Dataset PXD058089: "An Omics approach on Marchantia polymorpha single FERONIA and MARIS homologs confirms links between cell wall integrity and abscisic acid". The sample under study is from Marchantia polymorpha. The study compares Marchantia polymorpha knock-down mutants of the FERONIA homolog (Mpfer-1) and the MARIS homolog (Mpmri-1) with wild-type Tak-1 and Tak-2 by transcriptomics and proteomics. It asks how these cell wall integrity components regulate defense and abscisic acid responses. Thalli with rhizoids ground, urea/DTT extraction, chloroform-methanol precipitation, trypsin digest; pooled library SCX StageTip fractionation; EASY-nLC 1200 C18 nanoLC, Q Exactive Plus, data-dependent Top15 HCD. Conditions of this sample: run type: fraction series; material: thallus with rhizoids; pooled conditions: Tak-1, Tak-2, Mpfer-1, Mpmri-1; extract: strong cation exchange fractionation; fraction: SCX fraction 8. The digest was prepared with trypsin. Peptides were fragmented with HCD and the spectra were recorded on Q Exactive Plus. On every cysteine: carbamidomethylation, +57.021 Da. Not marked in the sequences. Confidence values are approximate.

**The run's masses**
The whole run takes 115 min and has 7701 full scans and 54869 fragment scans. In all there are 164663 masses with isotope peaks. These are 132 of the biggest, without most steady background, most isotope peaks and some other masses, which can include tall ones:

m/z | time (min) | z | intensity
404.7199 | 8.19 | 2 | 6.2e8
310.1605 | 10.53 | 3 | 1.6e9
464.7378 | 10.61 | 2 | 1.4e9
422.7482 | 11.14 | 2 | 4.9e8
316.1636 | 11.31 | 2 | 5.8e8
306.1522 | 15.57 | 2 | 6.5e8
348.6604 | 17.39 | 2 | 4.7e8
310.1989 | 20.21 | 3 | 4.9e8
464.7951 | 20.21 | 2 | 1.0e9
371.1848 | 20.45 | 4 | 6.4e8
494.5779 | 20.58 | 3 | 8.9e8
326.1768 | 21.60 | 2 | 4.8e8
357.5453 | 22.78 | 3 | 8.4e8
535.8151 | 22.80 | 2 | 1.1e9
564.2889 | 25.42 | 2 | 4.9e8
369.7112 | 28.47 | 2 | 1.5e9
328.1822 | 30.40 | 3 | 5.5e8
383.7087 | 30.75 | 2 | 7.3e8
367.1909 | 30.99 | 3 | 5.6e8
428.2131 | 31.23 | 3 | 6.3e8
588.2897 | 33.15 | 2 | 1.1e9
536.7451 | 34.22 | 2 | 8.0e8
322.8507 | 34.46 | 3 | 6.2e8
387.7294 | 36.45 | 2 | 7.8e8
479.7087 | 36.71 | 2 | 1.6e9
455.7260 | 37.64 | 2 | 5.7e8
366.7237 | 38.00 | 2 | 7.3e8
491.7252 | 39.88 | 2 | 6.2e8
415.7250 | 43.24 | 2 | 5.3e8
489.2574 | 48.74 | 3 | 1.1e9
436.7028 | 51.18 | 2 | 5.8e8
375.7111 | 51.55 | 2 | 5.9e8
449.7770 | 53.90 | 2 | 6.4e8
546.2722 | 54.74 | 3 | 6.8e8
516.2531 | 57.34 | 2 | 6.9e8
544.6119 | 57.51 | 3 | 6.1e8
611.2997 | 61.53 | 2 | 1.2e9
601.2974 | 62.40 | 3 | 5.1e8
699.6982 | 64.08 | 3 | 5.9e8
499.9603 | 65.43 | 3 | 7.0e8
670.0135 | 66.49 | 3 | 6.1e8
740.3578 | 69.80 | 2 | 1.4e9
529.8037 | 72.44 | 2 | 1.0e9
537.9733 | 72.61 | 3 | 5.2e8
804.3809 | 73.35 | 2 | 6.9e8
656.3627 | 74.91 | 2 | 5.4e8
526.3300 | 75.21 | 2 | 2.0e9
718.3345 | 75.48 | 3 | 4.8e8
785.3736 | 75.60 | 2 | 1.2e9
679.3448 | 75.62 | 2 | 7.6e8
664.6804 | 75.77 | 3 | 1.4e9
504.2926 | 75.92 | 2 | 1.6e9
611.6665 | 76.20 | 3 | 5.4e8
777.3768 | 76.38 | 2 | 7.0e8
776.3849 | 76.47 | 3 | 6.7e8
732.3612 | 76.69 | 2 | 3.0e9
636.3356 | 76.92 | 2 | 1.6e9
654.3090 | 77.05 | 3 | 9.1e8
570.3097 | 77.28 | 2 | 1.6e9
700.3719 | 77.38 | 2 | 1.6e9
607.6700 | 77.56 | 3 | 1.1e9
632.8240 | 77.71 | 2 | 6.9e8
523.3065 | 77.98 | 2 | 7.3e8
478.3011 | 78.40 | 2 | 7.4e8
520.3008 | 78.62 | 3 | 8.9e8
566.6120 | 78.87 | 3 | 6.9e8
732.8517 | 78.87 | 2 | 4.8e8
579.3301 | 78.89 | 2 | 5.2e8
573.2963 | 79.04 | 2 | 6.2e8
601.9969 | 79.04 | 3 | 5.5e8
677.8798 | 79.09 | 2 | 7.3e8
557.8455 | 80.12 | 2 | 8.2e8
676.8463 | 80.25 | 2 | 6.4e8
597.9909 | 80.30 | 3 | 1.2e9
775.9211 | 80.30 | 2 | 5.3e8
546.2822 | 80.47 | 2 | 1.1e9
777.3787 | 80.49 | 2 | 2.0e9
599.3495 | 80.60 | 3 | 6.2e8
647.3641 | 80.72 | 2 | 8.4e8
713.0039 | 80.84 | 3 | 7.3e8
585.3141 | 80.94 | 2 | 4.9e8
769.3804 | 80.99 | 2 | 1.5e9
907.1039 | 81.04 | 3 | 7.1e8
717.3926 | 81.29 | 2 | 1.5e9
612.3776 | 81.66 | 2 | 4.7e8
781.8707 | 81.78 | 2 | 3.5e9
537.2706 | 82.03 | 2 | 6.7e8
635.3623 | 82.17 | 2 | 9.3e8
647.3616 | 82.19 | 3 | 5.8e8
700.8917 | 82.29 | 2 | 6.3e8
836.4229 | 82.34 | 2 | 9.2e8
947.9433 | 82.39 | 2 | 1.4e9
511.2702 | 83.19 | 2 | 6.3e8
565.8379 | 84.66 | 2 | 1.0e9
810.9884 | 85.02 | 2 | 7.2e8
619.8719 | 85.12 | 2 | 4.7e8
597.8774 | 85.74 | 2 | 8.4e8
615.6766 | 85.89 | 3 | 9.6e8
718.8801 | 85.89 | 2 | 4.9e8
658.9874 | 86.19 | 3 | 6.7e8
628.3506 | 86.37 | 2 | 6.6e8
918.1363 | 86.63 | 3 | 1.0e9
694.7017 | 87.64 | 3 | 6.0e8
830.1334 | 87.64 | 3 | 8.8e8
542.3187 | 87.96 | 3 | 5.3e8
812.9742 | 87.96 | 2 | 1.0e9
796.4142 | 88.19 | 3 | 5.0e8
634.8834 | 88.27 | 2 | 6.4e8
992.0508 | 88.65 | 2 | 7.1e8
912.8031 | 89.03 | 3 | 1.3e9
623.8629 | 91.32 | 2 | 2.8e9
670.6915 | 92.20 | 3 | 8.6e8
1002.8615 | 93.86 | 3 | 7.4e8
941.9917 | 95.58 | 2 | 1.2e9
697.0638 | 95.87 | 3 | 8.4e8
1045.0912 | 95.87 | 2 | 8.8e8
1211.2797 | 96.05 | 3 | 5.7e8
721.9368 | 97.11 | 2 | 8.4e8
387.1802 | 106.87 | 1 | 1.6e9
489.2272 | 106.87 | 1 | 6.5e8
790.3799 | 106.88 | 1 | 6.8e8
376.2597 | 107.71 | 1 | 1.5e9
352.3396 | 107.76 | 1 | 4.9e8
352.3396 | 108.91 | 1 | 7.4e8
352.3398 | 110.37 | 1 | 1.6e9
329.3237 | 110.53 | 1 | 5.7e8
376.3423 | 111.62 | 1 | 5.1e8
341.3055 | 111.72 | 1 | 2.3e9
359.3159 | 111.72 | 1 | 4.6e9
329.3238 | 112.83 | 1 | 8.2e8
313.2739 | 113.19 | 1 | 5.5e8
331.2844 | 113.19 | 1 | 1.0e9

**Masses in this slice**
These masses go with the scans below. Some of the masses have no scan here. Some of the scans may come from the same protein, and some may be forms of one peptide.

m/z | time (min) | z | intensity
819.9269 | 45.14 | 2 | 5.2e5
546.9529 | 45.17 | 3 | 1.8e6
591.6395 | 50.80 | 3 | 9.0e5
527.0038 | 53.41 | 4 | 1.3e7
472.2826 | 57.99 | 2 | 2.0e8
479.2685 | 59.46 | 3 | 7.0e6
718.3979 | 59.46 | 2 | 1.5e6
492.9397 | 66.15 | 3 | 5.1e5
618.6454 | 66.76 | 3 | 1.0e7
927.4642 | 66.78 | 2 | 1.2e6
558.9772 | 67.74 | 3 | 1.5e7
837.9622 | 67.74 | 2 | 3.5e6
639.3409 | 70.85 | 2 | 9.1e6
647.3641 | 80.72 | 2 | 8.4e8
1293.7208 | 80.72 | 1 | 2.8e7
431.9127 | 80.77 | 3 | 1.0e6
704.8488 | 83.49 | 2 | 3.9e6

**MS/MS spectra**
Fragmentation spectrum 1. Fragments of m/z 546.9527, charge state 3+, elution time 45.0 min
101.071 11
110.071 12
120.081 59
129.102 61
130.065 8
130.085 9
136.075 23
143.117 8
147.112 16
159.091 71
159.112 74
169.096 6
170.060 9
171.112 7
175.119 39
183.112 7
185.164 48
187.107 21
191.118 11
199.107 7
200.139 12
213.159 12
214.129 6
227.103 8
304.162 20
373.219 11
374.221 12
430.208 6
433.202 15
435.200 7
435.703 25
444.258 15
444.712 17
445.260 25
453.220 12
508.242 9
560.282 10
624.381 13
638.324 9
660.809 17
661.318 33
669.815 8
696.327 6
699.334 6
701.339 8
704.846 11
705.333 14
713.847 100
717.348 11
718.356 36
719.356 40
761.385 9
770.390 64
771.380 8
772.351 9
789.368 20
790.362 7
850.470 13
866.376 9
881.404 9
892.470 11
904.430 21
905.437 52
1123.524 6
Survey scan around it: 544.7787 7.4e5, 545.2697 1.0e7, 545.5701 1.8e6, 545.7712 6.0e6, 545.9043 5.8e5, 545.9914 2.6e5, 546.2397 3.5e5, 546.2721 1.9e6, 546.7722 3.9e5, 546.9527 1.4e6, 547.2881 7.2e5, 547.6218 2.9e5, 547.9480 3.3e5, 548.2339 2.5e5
Peptide call: VLGRPTPEQDIEER
Est. probability: 99%
Protein: polynucleotide adenylyltransferase (AXG93_2852s1210, A0A176WMA2)
Peak labels:
101.071 11 imm. Q
110.071 12 unknown
120.081 59 unknown
129.102 61 unknown
130.065 8 unknown
130.085 9 unknown
136.075 23 unknown
143.117 8 unknown
147.112 16 unknown
159.091 71 unknown
159.112 74 unknown
169.096 6 unknown
170.060 9 unknown
171.112 7 unknown
175.119 39 y1
183.112 7 unknown
185.164 48 a2
187.107 21 unknown
191.118 11 unknown
199.107 7 unknown
200.139 12 unknown
213.159 12 b2
214.129 6 unknown
227.103 8 unknown
304.162 20 y2
373.219 11 unknown
374.221 12 unknown
430.208 6 unknown
433.202 15 y3
435.200 7 unknown
435.703 25 unknown
444.258 15 unknown
444.712 17 unknown
445.260 25 unknown
453.220 12 unknown
508.242 9 y8(2+)
560.282 10 unknown
624.381 13 b6
638.324 9 unknown
660.809 17 unknown
661.318 33 y5
669.815 8 unknown
696.327 6 unknown
699.334 6 unknown
701.339 8 unknown
704.846 11 y12-H2O(2+)
705.333 14 y12-NH3(2+)
713.847 100 y12(2+)
717.348 11 unknown
718.356 36 unknown
719.356 40 unknown
761.385 9 y13-H2O(2+)
770.390 64 y13(2+)
771.380 8 unknown
772.351 9 y6-NH3
789.368 20 y6
790.362 7 unknown
850.470 13 b8
866.376 9 unknown
881.404 9 unknown
892.470 11 unknown
904.430 21 unknown
905.437 52 unknown
1123.524 6 unknown

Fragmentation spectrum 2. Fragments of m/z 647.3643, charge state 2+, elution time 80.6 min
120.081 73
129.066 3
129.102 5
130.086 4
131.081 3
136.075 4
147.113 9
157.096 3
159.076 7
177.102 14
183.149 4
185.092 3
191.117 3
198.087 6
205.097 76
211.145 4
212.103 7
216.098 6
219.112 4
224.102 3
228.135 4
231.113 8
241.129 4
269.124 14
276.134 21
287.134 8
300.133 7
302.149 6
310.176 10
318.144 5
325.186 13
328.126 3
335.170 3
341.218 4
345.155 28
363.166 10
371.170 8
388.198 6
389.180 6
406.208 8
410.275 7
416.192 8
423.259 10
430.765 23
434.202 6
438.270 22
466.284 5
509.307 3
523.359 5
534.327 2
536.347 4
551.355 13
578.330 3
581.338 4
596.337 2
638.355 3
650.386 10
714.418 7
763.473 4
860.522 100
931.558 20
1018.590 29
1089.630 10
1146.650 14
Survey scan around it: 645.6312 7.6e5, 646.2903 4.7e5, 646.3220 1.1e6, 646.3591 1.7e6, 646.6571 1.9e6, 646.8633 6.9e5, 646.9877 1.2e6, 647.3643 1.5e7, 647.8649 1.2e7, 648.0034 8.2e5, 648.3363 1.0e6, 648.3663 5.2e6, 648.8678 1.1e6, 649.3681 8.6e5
Peptide call: FGASAPINILYK
Est. probability: 99%
Protein: transketolase (AXG93_3340s1130, A0A176VV86)
Peak labels:
120.081 73 imm. F
129.066 3 int. GA
129.102 5 y1-H2O
130.086 4 y1-NH3
131.081 3 int. AS-CO
136.075 4 imm. Y
147.113 9 y1
157.096 3 unknown
159.076 7 int. AS
177.102 14 a2
183.149 4 int. PI-CO
185.092 3 unknown
191.117 3 unknown
198.087 6 int. GAS-H2O
205.097 76 b2
211.145 4 int. PI
212.103 7 unknown
216.098 6 int. GAS
219.112 4 unknown
224.102 3 unknown
228.135 4 int. IN
231.113 8 unknown
241.129 4 unknown
269.124 14 unknown
276.134 21 b3
287.134 8 int. GASA
300.133 7 unknown
302.149 6 unknown
310.176 10 y2
318.144 5 unknown
325.186 13 int. PIN
328.126 3 unknown
335.170 3 a4
341.218 4 int. INI
345.155 28 b4-H2O
363.166 10 b4
371.170 8 unknown
388.198 6 unknown
389.180 6 unknown
406.208 8 a5
410.275 7 unknown
416.192 8 b5-H2O
423.259 10 y3
430.765 23 y7(2+)
434.202 6 b5
438.270 22 int. PINI
466.284 5 y8(2+)
509.307 3 unknown
523.359 5 unknown
534.327 2 unknown
536.347 4 y4
551.355 13 int. PINIL
578.330 3 unknown
581.338 4 unknown
596.337 2 unknown
638.355 3 precursor-H2O(2+)
650.386 10 y5
714.418 7 int. PINILY
763.473 4 y6
860.522 100 y7
931.558 20 y8
1018.590 29 y9
1089.630 10 y10
1146.650 14 y11

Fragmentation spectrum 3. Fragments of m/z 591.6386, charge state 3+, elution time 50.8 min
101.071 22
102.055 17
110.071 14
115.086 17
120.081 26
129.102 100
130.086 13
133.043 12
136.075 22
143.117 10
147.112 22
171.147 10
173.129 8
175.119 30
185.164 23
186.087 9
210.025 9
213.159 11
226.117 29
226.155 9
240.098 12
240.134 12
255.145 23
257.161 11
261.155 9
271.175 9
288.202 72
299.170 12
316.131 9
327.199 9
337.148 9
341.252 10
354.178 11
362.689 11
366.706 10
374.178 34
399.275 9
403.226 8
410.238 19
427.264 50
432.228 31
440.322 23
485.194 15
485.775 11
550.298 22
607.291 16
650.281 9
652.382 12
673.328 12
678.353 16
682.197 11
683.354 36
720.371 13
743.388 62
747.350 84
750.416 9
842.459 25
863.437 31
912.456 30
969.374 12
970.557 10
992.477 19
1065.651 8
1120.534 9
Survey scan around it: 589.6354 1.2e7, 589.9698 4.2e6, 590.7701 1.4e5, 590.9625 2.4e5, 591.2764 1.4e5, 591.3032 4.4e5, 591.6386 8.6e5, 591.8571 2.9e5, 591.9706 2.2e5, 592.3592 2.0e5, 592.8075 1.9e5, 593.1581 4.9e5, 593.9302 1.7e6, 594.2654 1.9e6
Peptide call: KQGIPQQEGQQFDIR at M+1
Est. probability: 90%
Protein: polynucleotide adenylyltransferase (AXG93_2852s1210, A0A176WMA2)
Peak labels:
101.071 22 imm. Q
102.055 17 imm. E
110.071 14 unknown
115.086 17 unknown
120.081 26 b2-H2O(2+)
129.102 100 unknown
130.086 13 unknown
133.043 12 unknown
136.075 22 unknown
143.117 10 unknown
147.112 22 unknown
171.147 10 unknown
173.129 8 unknown
175.119 30 y1
185.164 23 unknown
186.087 9 unknown
210.025 9 unknown
213.159 11 unknown
226.117 29 unknown
226.155 9 unknown
240.098 12 unknown
240.134 12 b2-NH3
255.145 23 unknown
257.161 11 b2
261.155 9 unknown
271.175 9 y2-NH3
288.202 72 y2
299.170 12 int. QGI
316.131 9 unknown
327.199 9 unknown
337.148 9 unknown
341.252 10 unknown
354.178 11 int. PQQ
362.689 11 unknown
366.706 10 unknown
374.178 34 unknown
399.275 9 unknown
403.226 8 y3
410.238 19 b4-NH3
427.264 50 b4
432.228 31 y7(2+)
440.322 23 unknown
485.194 15 unknown
485.775 11 unknown
550.298 22 y4
607.291 16 unknown
650.281 9 unknown
652.382 12 b6
673.328 12 y11(2+)
678.353 16 y5
682.197 11 unknown
683.354 36 unknown
720.371 13 unknown
743.388 62 unknown
747.350 84 unknown
750.416 9 unknown
842.459 25 unknown
863.437 31 y7
912.456 30 unknown
969.374 12 unknown
970.557 10 unknown
992.477 19 y8
1065.651 8 unknown
1120.534 9 y9

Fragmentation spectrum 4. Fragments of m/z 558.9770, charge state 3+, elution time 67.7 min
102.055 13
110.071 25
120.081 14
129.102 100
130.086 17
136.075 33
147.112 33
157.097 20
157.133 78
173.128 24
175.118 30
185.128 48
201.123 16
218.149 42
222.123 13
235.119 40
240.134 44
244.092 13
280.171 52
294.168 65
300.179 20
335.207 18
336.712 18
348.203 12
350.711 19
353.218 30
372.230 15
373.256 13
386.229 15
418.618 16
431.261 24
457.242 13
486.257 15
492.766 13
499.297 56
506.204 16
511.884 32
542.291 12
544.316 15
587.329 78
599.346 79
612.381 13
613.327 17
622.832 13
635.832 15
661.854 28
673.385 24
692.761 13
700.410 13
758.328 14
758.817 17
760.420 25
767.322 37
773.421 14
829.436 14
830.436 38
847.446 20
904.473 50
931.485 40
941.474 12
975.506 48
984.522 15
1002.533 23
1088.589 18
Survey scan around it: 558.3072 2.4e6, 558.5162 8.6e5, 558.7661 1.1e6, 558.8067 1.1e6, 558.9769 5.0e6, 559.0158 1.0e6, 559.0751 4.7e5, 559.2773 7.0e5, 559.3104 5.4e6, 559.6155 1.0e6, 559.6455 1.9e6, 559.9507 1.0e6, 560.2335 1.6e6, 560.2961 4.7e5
Peptide call: [Gln->pyro-Glu]-QKLPHLAGSSIENVAK
Est. probability: 99%
Protein: transketolase (AXG93_3340s1130, A0A176VV86)
Peak labels:
102.055 13 imm. E
110.071 25 imm. H
120.081 14 unknown
129.102 100 y1-H2O
130.086 17 y1-NH3
136.075 33 unknown
147.112 33 y1
157.097 20 unknown
157.133 78 int. LA-CO
173.128 24 unknown
175.118 30 unknown
185.128 48 int. LA
201.123 16 y2-NH3
218.149 42 y2
222.123 13 b2-H2O
235.119 40 int. PH
240.134 44 b2
244.092 13 int. EN
280.171 52 unknown
294.168 65 b5(2+)
300.179 20 unknown
335.207 18 b3-H2O
336.712 18 unknown
348.203 12 int. LPH
350.711 19 b6(2+)
353.218 30 b3
372.230 15 unknown
373.256 13 unknown
386.229 15 b7(2+)
418.618 16 unknown
431.261 24 y4
457.242 13 unknown
486.257 15 unknown
492.766 13 b10-H2O(2+)
499.297 56 unknown
506.204 16 unknown
511.884 32 unknown
542.291 12 y5-H2O
544.316 15 unknown
587.329 78 b5
599.346 79 unknown
612.381 13 unknown
613.327 17 y12(2+)
622.832 13 b12(2+)
635.832 15 unknown
661.854 28 y13(2+)
673.385 24 y6
692.761 13 unknown
700.410 13 b6
758.328 14 unknown
758.817 17 unknown
760.420 25 y7
767.322 37 unknown
773.421 14 unknown
829.436 14 y8-H2O
830.436 38 unknown
847.446 20 y8
904.473 50 y9
931.485 40 unknown
941.474 12 unknown
975.506 48 y10
984.522 15 b10-H2O
1002.533 23 b10
1088.589 18 y11

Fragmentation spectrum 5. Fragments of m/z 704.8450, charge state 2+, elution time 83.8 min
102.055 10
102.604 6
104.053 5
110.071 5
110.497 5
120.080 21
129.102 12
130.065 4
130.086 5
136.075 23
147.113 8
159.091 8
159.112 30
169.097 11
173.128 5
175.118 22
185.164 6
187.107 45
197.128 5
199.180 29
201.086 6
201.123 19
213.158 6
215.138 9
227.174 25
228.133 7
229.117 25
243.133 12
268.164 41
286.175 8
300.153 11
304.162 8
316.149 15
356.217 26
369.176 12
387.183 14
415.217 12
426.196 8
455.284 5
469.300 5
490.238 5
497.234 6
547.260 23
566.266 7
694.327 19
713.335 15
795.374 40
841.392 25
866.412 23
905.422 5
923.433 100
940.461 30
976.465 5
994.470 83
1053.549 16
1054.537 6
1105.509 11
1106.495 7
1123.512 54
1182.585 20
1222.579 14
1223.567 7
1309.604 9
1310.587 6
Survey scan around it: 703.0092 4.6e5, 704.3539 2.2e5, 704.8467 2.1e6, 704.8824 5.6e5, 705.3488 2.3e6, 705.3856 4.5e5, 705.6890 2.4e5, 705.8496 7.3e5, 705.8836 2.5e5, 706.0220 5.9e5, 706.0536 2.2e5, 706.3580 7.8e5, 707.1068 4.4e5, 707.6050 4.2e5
Peptide call: VSVEAGATFGWER
Est. probability: 99%
Protein: transketolase (AXG93_3340s1130, A0A176VV86)
Peak labels:
102.055 10 imm. E
102.604 6 unknown
104.053 5 unknown
110.071 5 unknown
110.497 5 unknown
120.080 21 imm. F
129.102 12 unknown
130.065 4 unknown
130.086 5 unknown
136.075 23 unknown
147.113 8 unknown
159.091 8 imm. W
159.112 30 a2
169.097 11 b2-H2O
173.128 5 unknown
175.118 22 y1
185.164 6 unknown
187.107 45 b2
197.128 5 unknown
199.180 29 unknown
201.086 6 int. EA
201.123 19 int. VE-CO
213.158 6 unknown
215.138 9 unknown
227.174 25 unknown
228.133 7 unknown
229.117 25 int. VE
243.133 12 unknown
268.164 41 b3-H2O
286.175 8 b3
300.153 11 int. VEA
304.162 8 y2
316.149 15 int. SVE
356.217 26 unknown
369.176 12 unknown
387.183 14 int. SVEA
415.217 12 b4
426.196 8 unknown
455.284 5 unknown
469.300 5 unknown
490.238 5 y3
497.234 6 unknown
547.260 23 y4
566.266 7 unknown
694.327 19 y5
713.335 15 unknown
795.374 40 y6
841.392 25 unknown
866.412 23 y7
905.422 5 y8-H2O
923.433 100 y8
940.461 30 unknown
976.465 5 y9-H2O
994.470 83 y9
1053.549 16 unknown
1054.537 6 unknown
1105.509 11 y10-H2O
1106.495 7 y10-NH3
1123.512 54 y10
1182.585 20 unknown
1222.579 14 y11
1223.567 7 unknown
1309.604 9 y12
1310.587 6 unknown

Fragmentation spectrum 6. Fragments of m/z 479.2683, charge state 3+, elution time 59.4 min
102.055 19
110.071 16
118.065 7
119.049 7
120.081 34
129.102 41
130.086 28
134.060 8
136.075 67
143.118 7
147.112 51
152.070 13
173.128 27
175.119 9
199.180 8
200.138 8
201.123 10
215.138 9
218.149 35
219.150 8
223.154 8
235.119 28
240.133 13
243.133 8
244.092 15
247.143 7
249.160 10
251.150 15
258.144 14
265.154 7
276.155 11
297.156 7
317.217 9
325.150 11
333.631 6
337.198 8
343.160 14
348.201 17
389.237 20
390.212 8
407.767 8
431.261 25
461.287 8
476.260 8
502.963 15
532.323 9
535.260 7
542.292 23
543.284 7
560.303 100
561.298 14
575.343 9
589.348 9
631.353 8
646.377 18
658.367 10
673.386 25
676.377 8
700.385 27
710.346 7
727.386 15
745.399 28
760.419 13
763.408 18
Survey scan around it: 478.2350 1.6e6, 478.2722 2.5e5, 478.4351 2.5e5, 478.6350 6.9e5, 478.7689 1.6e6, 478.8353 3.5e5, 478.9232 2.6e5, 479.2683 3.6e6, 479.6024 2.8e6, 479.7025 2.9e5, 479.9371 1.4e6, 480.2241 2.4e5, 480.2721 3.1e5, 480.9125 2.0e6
Against scan 4, the neutral mass is about 239.13 Da lighter. Shared peaks include that scan's y1, y2, y4, y6 and y7. Shifted by that mass: scan 4's b5 to 348.201 (b3 here), b6 to 461.287 (b4 here), b10 to 763.408 (b8 here).
Peptide call: LPHLAGSSIENVAK
Est. probability: 99%
Protein: transketolase (AXG93_3340s1130, A0A176VV86)
Peak labels:
102.055 19 imm. E
110.071 16 imm. H
118.065 7 unknown
119.049 7 unknown
120.081 34 unknown
129.102 41 y1-H2O
130.086 28 y1-NH3
134.060 8 unknown
136.075 67 unknown
143.118 7 unknown
147.112 51 y1
152.070 13 unknown
173.128 27 unknown
175.119 9 unknown
199.180 8 unknown
200.138 8 y2-H2O
201.123 10 y2-NH3
215.138 9 int. IE-CO
218.149 35 y2
219.150 8 unknown
223.154 8 int. HL-CO
235.119 28 int. PH
240.133 13 unknown
243.133 8 int. IE
244.092 15 int. EN
247.143 7 unknown
249.160 10 unknown
251.150 15 int. HL
258.144 14 unknown
265.154 7 unknown
276.155 11 unknown
297.156 7 unknown
317.217 9 y3
325.150 11 int. ENV-H2O
333.631 6 unknown
337.198 8 y6(2+)
343.160 14 int. ENV
348.201 17 b3
389.237 20 unknown
390.212 8 unknown
407.767 8 unknown
431.261 25 y4
461.287 8 b4
476.260 8 int. PHLAG
502.963 15 unknown
532.323 9 b5
535.260 7 unknown
542.292 23 y5-H2O
543.284 7 unknown
560.303 100 y5
561.298 14 unknown
575.343 9 unknown
589.348 9 b6
631.353 8 unknown
646.377 18 unknown
658.367 10 b7-H2O
673.386 25 y6
676.377 8 b7
700.385 27 unknown
710.346 7 unknown
727.386 15 unknown
745.399 28 b8-H2O
760.419 13 y7
763.408 18 b8

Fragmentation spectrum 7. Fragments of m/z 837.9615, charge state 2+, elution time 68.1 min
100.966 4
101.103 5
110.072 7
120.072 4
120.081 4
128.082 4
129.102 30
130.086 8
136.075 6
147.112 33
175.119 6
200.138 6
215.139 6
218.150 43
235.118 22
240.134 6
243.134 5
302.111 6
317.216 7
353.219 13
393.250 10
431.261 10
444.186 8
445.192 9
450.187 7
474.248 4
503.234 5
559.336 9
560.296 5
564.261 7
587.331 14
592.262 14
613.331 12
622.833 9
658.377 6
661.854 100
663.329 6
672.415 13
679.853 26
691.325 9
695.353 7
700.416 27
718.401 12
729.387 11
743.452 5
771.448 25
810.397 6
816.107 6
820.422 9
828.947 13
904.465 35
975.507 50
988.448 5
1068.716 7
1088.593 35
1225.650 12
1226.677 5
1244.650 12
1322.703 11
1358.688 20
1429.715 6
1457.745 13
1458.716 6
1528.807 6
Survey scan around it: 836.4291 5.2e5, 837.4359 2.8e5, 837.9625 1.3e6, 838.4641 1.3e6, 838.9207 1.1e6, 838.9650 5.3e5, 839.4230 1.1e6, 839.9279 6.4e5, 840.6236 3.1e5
Same neutral mass as scan 4, at another charge and at about the same time. The peaks in common include that scan's y1, y2, y4, y9, y10, y11, y12(2+) and y13(2+).
Peptide call: [Gln->pyro-Glu]-QKLPHLAGSSIENVAK
Est. probability: 99%
Protein: transketolase (AXG93_3340s1130, A0A176VV86)
Peak labels:
100.966 4 unknown
101.103 5 unknown
110.072 7 imm. H
120.072 4 unknown
120.081 4 unknown
128.082 4 unknown
129.102 30 y1-H2O
130.086 8 y1-NH3
136.075 6 unknown
147.112 33 y1
175.119 6 unknown
200.138 6 y2-H2O
215.139 6 int. IE-CO
218.150 43 y2
235.118 22 int. PH
240.134 6 b2
243.134 5 int. IE
302.111 6 unknown
317.216 7 y3
353.219 13 b3
393.250 10 unknown
431.261 10 y4
444.186 8 unknown
445.192 9 unknown
450.187 7 unknown
474.248 4 unknown
503.234 5 unknown
559.336 9 a5
560.296 5 y5
564.261 7 unknown
587.331 14 b5
592.262 14 unknown
613.331 12 y12(2+)
622.833 9 b12(2+)
658.377 6 unknown
661.854 100 y13(2+)
663.329 6 unknown
672.415 13 a6
679.853 26 b13(2+)
691.325 9 unknown
695.353 7 unknown
700.416 27 b6
718.401 12 y14(2+)
729.387 11 b14(2+)
743.452 5 a7
771.448 25 b7
810.397 6 unknown
816.107 6 unknown
820.422 9 unknown
828.947 13 precursor-H2O(2+)
904.465 35 y9
975.507 50 y10
988.448 5 unknown
1068.716 7 unknown
1088.593 35 y11
1225.650 12 y12
1226.677 5 unknown
1244.650 12 b12
1322.703 11 y13
1358.688 20 b13
1429.715 6 unknown
1457.745 13 unknown
1458.716 6 unknown
1528.807 6 b15

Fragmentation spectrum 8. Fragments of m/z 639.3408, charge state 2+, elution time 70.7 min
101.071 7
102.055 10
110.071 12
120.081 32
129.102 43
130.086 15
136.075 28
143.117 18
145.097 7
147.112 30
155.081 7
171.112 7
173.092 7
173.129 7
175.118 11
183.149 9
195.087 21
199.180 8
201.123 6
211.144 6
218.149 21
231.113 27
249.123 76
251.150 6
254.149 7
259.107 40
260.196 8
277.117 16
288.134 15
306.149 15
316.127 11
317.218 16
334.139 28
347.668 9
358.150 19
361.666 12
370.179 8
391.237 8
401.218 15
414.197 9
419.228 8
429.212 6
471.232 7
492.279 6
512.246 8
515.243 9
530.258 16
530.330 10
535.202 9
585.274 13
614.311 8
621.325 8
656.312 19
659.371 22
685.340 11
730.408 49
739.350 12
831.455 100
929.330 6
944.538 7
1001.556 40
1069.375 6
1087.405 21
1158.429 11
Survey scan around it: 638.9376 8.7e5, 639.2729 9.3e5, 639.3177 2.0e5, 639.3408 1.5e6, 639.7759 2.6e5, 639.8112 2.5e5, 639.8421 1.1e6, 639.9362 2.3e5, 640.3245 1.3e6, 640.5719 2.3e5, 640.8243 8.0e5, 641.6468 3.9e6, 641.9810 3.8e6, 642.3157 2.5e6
Peptide call: EFGLTAENVVAK
Est. probability: 99%
Protein: transketolase (AXG93_3340s1130, A0A176VV86)
Peak labels:
101.071 7 unknown
102.055 10 a1
110.071 12 unknown
120.081 32 imm. F
129.102 43 y1-H2O
130.086 15 y1-NH3
136.075 28 unknown
143.117 18 int. GL-CO
145.097 7 int. TA-CO
147.112 30 y1
155.081 7 int. TA-H2O
171.112 7 int. GL
173.092 7 int. TA
173.129 7 unknown
175.118 11 unknown
183.149 9 unknown
195.087 21 unknown
199.180 8 unknown
201.123 6 y2-NH3
211.144 6 unknown
218.149 21 y2
231.113 27 unknown
249.123 76 a2
251.150 6 unknown
254.149 7 unknown
259.107 40 b2-H2O
260.196 8 unknown
277.117 16 b2
288.134 15 unknown
306.149 15 unknown
316.127 11 b3-H2O
317.218 16 y3
334.139 28 b3
347.668 9 unknown
358.150 19 unknown
361.666 12 unknown
370.179 8 unknown
391.237 8 unknown
401.218 15 unknown
414.197 9 int. AENV
419.228 8 int. FGLT
429.212 6 b4-H2O
471.232 7 unknown
492.279 6 y10-H2O(2+)
512.246 8 unknown
515.243 9 unknown
530.258 16 b5-H2O
530.330 10 y5
535.202 9 unknown
585.274 13 unknown
614.311 8 unknown
621.325 8 unknown
656.312 19 unknown
659.371 22 y6
685.340 11 unknown
730.408 49 y7
739.350 12 unknown
831.455 100 y8
929.330 6 unknown
944.538 7 y9
1001.556 40 y10
1069.375 6 unknown
1087.405 21 unknown
1158.429 11 unknown

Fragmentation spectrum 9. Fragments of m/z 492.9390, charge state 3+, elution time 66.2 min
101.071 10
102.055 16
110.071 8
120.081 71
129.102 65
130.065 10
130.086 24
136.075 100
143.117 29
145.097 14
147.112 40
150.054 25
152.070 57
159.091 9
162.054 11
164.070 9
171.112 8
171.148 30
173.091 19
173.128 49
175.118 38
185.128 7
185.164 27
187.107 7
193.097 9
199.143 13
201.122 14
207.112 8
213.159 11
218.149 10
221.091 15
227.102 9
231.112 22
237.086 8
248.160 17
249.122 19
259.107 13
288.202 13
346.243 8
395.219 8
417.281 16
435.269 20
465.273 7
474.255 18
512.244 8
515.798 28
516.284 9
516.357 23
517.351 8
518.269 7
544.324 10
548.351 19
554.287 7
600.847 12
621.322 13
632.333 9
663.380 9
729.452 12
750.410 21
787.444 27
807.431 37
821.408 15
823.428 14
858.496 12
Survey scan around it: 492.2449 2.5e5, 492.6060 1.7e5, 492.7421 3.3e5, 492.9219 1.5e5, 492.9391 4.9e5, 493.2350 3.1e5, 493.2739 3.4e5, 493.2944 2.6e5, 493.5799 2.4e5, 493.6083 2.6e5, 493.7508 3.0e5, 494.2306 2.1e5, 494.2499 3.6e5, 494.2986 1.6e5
Compared with scan 8, the neutral mass is about 199.13 Da heavier. Shared peaks include that scan's y1 and y2. Shifted by that mass: scan 8's y5 to 729.452 (y7 here), y6 to 858.496 (y8 here).
Peptide call: EFGLTAENVVAKAK
Est. probability: 99%
Protein: transketolase (AXG93_3340s1130, A0A176VV86)
Peak labels:
101.071 10 unknown
102.055 16 a1
110.071 8 unknown
120.081 71 imm. F
129.102 65 y1-H2O
130.065 10 unknown
130.086 24 y1-NH3
136.075 100 unknown
143.117 29 unknown
145.097 14 unknown
147.112 40 y1
150.054 25 unknown
152.070 57 unknown
159.091 9 unknown
162.054 11 unknown
164.070 9 unknown
171.112 8 unknown
171.148 30 unknown
173.091 19 unknown
173.128 49 unknown
175.118 38 unknown
185.128 7 unknown
185.164 27 unknown
187.107 7 unknown
193.097 9 unknown
199.143 13 unknown
201.122 14 y2-NH3
207.112 8 unknown
213.159 11 unknown
218.149 10 y2
221.091 15 unknown
227.102 9 unknown
231.112 22 unknown
237.086 8 unknown
248.160 17 unknown
249.122 19 a2
259.107 13 b2-H2O
288.202 13 unknown
346.243 8 y3
395.219 8 unknown
417.281 16 y4
435.269 20 unknown
465.273 7 y9(2+)
474.255 18 unknown
512.244 8 unknown
515.798 28 y10(2+)
516.284 9 unknown
516.357 23 unknown
517.351 8 unknown
518.269 7 unknown
544.324 10 unknown
548.351 19 unknown
554.287 7 unknown
600.847 12 y12(2+)
621.322 13 b12-H2O(2+)
632.333 9 unknown
663.380 9 unknown
729.452 12 y7
750.410 21 unknown
787.444 27 unknown
807.431 37 unknown
821.408 15 unknown
823.428 14 unknown
858.496 12 y8

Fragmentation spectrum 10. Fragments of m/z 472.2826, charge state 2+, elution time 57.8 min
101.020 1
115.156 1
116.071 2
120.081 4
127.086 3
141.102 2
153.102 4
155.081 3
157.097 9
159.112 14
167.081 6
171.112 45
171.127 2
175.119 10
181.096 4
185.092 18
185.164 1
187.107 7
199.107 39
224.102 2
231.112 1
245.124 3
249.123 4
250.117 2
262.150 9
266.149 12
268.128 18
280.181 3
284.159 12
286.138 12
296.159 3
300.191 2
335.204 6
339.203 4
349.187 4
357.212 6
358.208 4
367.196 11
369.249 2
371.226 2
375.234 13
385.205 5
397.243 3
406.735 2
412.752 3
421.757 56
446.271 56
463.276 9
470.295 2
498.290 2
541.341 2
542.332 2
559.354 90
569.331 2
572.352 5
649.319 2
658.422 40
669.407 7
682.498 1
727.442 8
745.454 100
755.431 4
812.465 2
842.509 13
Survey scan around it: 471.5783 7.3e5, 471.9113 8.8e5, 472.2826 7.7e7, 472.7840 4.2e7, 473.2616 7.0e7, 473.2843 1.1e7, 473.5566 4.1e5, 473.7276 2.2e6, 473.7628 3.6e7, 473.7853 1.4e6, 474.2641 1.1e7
Peptide call: TPSVLALSR
Est. probability: 99%
Protein: transketolase (AXG93_3340s1130, A0A176VV86)
Peak labels:
101.020 1 unknown
115.156 1 unknown
116.071 2 unknown
120.081 4 unknown
127.086 3 unknown
141.102 2 unknown
153.102 4 unknown
155.081 3 unknown
157.097 9 int. PS-CO
159.112 14 int. SV-CO
167.081 6 int. PS-H2O
171.112 45 a2
171.127 2 unknown
175.119 10 y1
181.096 4 b2-H2O
185.092 18 int. PS
185.164 1 unknown
187.107 7 int. SV
199.107 39 b2
224.102 2 unknown
231.112 1 unknown
245.124 3 y2-NH3
249.123 4 unknown
250.117 2 unknown
262.150 9 y2
266.149 12 int. PSV-H2O
268.128 18 b3-H2O
280.181 3 y5(2+)
284.159 12 int. PSV
286.138 12 b3
296.159 3 unknown
300.191 2 int. SVL
335.204 6 unknown
339.203 4 unknown
349.187 4 unknown
357.212 6 a4
358.208 4 y3-NH3
367.196 11 b4-H2O
369.249 2 unknown
371.226 2 int. SVLA
375.234 13 y3
385.205 5 b4
397.243 3 int. PSVL
406.735 2 unknown
412.752 3 y8-H2O(2+)
421.757 56 y8(2+)
446.271 56 y4
463.276 9 precursor-H2O(2+)
470.295 2 a5
498.290 2 b5
541.341 2 y5-H2O
542.332 2 y5-NH3
559.354 90 y5
569.331 2 b6
572.352 5 unknown
649.319 2 unknown
658.422 40 y6
669.407 7 unknown
682.498 1 unknown
727.442 8 y7-H2O
745.454 100 y7
755.431 4 unknown
812.465 2 unknown
842.509 13 y8

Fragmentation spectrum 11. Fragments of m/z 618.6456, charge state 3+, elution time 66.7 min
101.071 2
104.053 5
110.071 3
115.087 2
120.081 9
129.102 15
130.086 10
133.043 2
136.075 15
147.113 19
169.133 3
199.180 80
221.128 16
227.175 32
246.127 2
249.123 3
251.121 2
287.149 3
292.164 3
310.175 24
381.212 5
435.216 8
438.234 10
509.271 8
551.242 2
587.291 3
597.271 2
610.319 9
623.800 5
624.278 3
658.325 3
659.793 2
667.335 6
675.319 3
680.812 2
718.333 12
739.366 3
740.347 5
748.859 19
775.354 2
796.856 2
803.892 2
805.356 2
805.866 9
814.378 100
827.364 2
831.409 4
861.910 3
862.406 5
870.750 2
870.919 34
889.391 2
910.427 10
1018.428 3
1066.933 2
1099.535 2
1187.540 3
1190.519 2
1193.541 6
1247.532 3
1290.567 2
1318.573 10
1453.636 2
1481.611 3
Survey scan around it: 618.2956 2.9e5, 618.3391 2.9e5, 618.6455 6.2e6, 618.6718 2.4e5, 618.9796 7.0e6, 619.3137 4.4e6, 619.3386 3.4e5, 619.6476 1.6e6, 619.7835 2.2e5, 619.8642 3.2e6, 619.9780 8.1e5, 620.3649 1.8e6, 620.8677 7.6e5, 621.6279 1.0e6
Peptide call: ILMFRPADGNETAGAYK
Est. probability: 99%
Protein: transketolase (AXG93_3340s1130, A0A176VV86)
Peak labels:
101.071 2 unknown
104.053 5 imm. M
110.071 3 unknown
115.087 2 unknown
120.081 9 imm. F
129.102 15 y1-H2O
130.086 10 y1-NH3
133.043 2 unknown
136.075 15 imm. Y
147.113 19 y1
169.133 3 unknown
199.180 80 a2
221.128 16 unknown
227.175 32 b2
246.127 2 unknown
249.123 3 unknown
251.121 2 unknown
287.149 3 unknown
292.164 3 y2-H2O
310.175 24 y2
381.212 5 y3
435.216 8 int. MFR
438.234 10 y4
509.271 8 y5
551.242 2 unknown
587.291 3 unknown
597.271 2 y12(2+)
610.319 9 y6
623.800 5 unknown
624.278 3 unknown
658.325 3 unknown
659.793 2 unknown
667.335 6 unknown
675.319 3 y13(2+)
680.812 2 unknown
718.333 12 unknown
739.366 3 y7
740.347 5 y14-NH3(2+)
748.859 19 y14(2+)
775.354 2 unknown
796.856 2 unknown
803.892 2 unknown
805.356 2 unknown
805.866 9 y15-NH3(2+)
814.378 100 y15(2+)
827.364 2 unknown
831.409 4 unknown
861.910 3 y16-H2O(2+)
862.406 5 y16-NH3(2+)
870.750 2 unknown
870.919 34 y16(2+)
889.391 2 unknown
910.427 10 y9
1018.428 3 unknown
1066.933 2 unknown
1099.535 2 unknown
1187.540 3 unknown
1190.519 2 unknown
1193.541 6 y12
1247.532 3 unknown
1290.567 2 unknown
1318.573 10 unknown
1453.636 2 unknown
1481.611 3 unknown

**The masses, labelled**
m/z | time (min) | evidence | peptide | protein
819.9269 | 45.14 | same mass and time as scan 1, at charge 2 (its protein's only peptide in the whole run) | VLGRPTPEQDIEER | polynucleotide adenylyltransferase (A0A176WMA2) (rests on one peptide)
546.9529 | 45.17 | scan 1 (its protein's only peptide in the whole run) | VLGRPTPEQDIEER | polynucleotide adenylyltransferase (A0A176WMA2) (rests on one peptide)
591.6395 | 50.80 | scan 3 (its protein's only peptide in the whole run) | KQGIPQQEGQQFDIR at M+1 | polynucleotide adenylyltransferase (A0A176WMA2) (rests on one peptide)
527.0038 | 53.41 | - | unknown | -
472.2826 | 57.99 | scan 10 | TPSVLALSR | transketolase (A0A176VV86)
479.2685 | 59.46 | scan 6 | LPHLAGSSIENVAK | transketolase (A0A176VV86)
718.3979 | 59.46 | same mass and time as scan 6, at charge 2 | LPHLAGSSIENVAK | transketolase (A0A176VV86)
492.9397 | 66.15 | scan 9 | EFGLTAENVVAKAK | transketolase (A0A176VV86)
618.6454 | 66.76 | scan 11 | ILMFRPADGNETAGAYK | transketolase (A0A176VV86)
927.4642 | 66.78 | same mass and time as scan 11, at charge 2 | ILMFRPADGNETAGAYK | transketolase (A0A176VV86)
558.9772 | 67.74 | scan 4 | [Gln->pyro-Glu]-QKLPHLAGSSIENVAK | transketolase (A0A176VV86)
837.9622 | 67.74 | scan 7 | [Gln->pyro-Glu]-QKLPHLAGSSIENVAK | transketolase (A0A176VV86)
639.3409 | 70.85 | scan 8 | EFGLTAENVVAK | transketolase (A0A176VV86)
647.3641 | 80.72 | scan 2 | FGASAPINILYK | transketolase (A0A176VV86)
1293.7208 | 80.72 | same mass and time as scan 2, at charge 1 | FGASAPINILYK | transketolase (A0A176VV86)
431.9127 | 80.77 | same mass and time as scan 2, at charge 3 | FGASAPINILYK | transketolase (A0A176VV86)
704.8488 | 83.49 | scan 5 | VSVEAGATFGWER | transketolase (A0A176VV86)

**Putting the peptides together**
- Scans 1 and 3: 2 peptides of polynucleotide adenylyltransferase (AXG93_2852s1210, A0A176WMA2). These scans cover residues 527-541 and 641-654 of its 920 residues.
- Scans 2, 4, 5, 6, 7, 8, 9, 10 and 11: 8 peptides of transketolase (AXG93_3340s1130, A0A176VV86). These scans cover residues 702-718, 726-750, 823-835 and 849-874 of its 877 residues.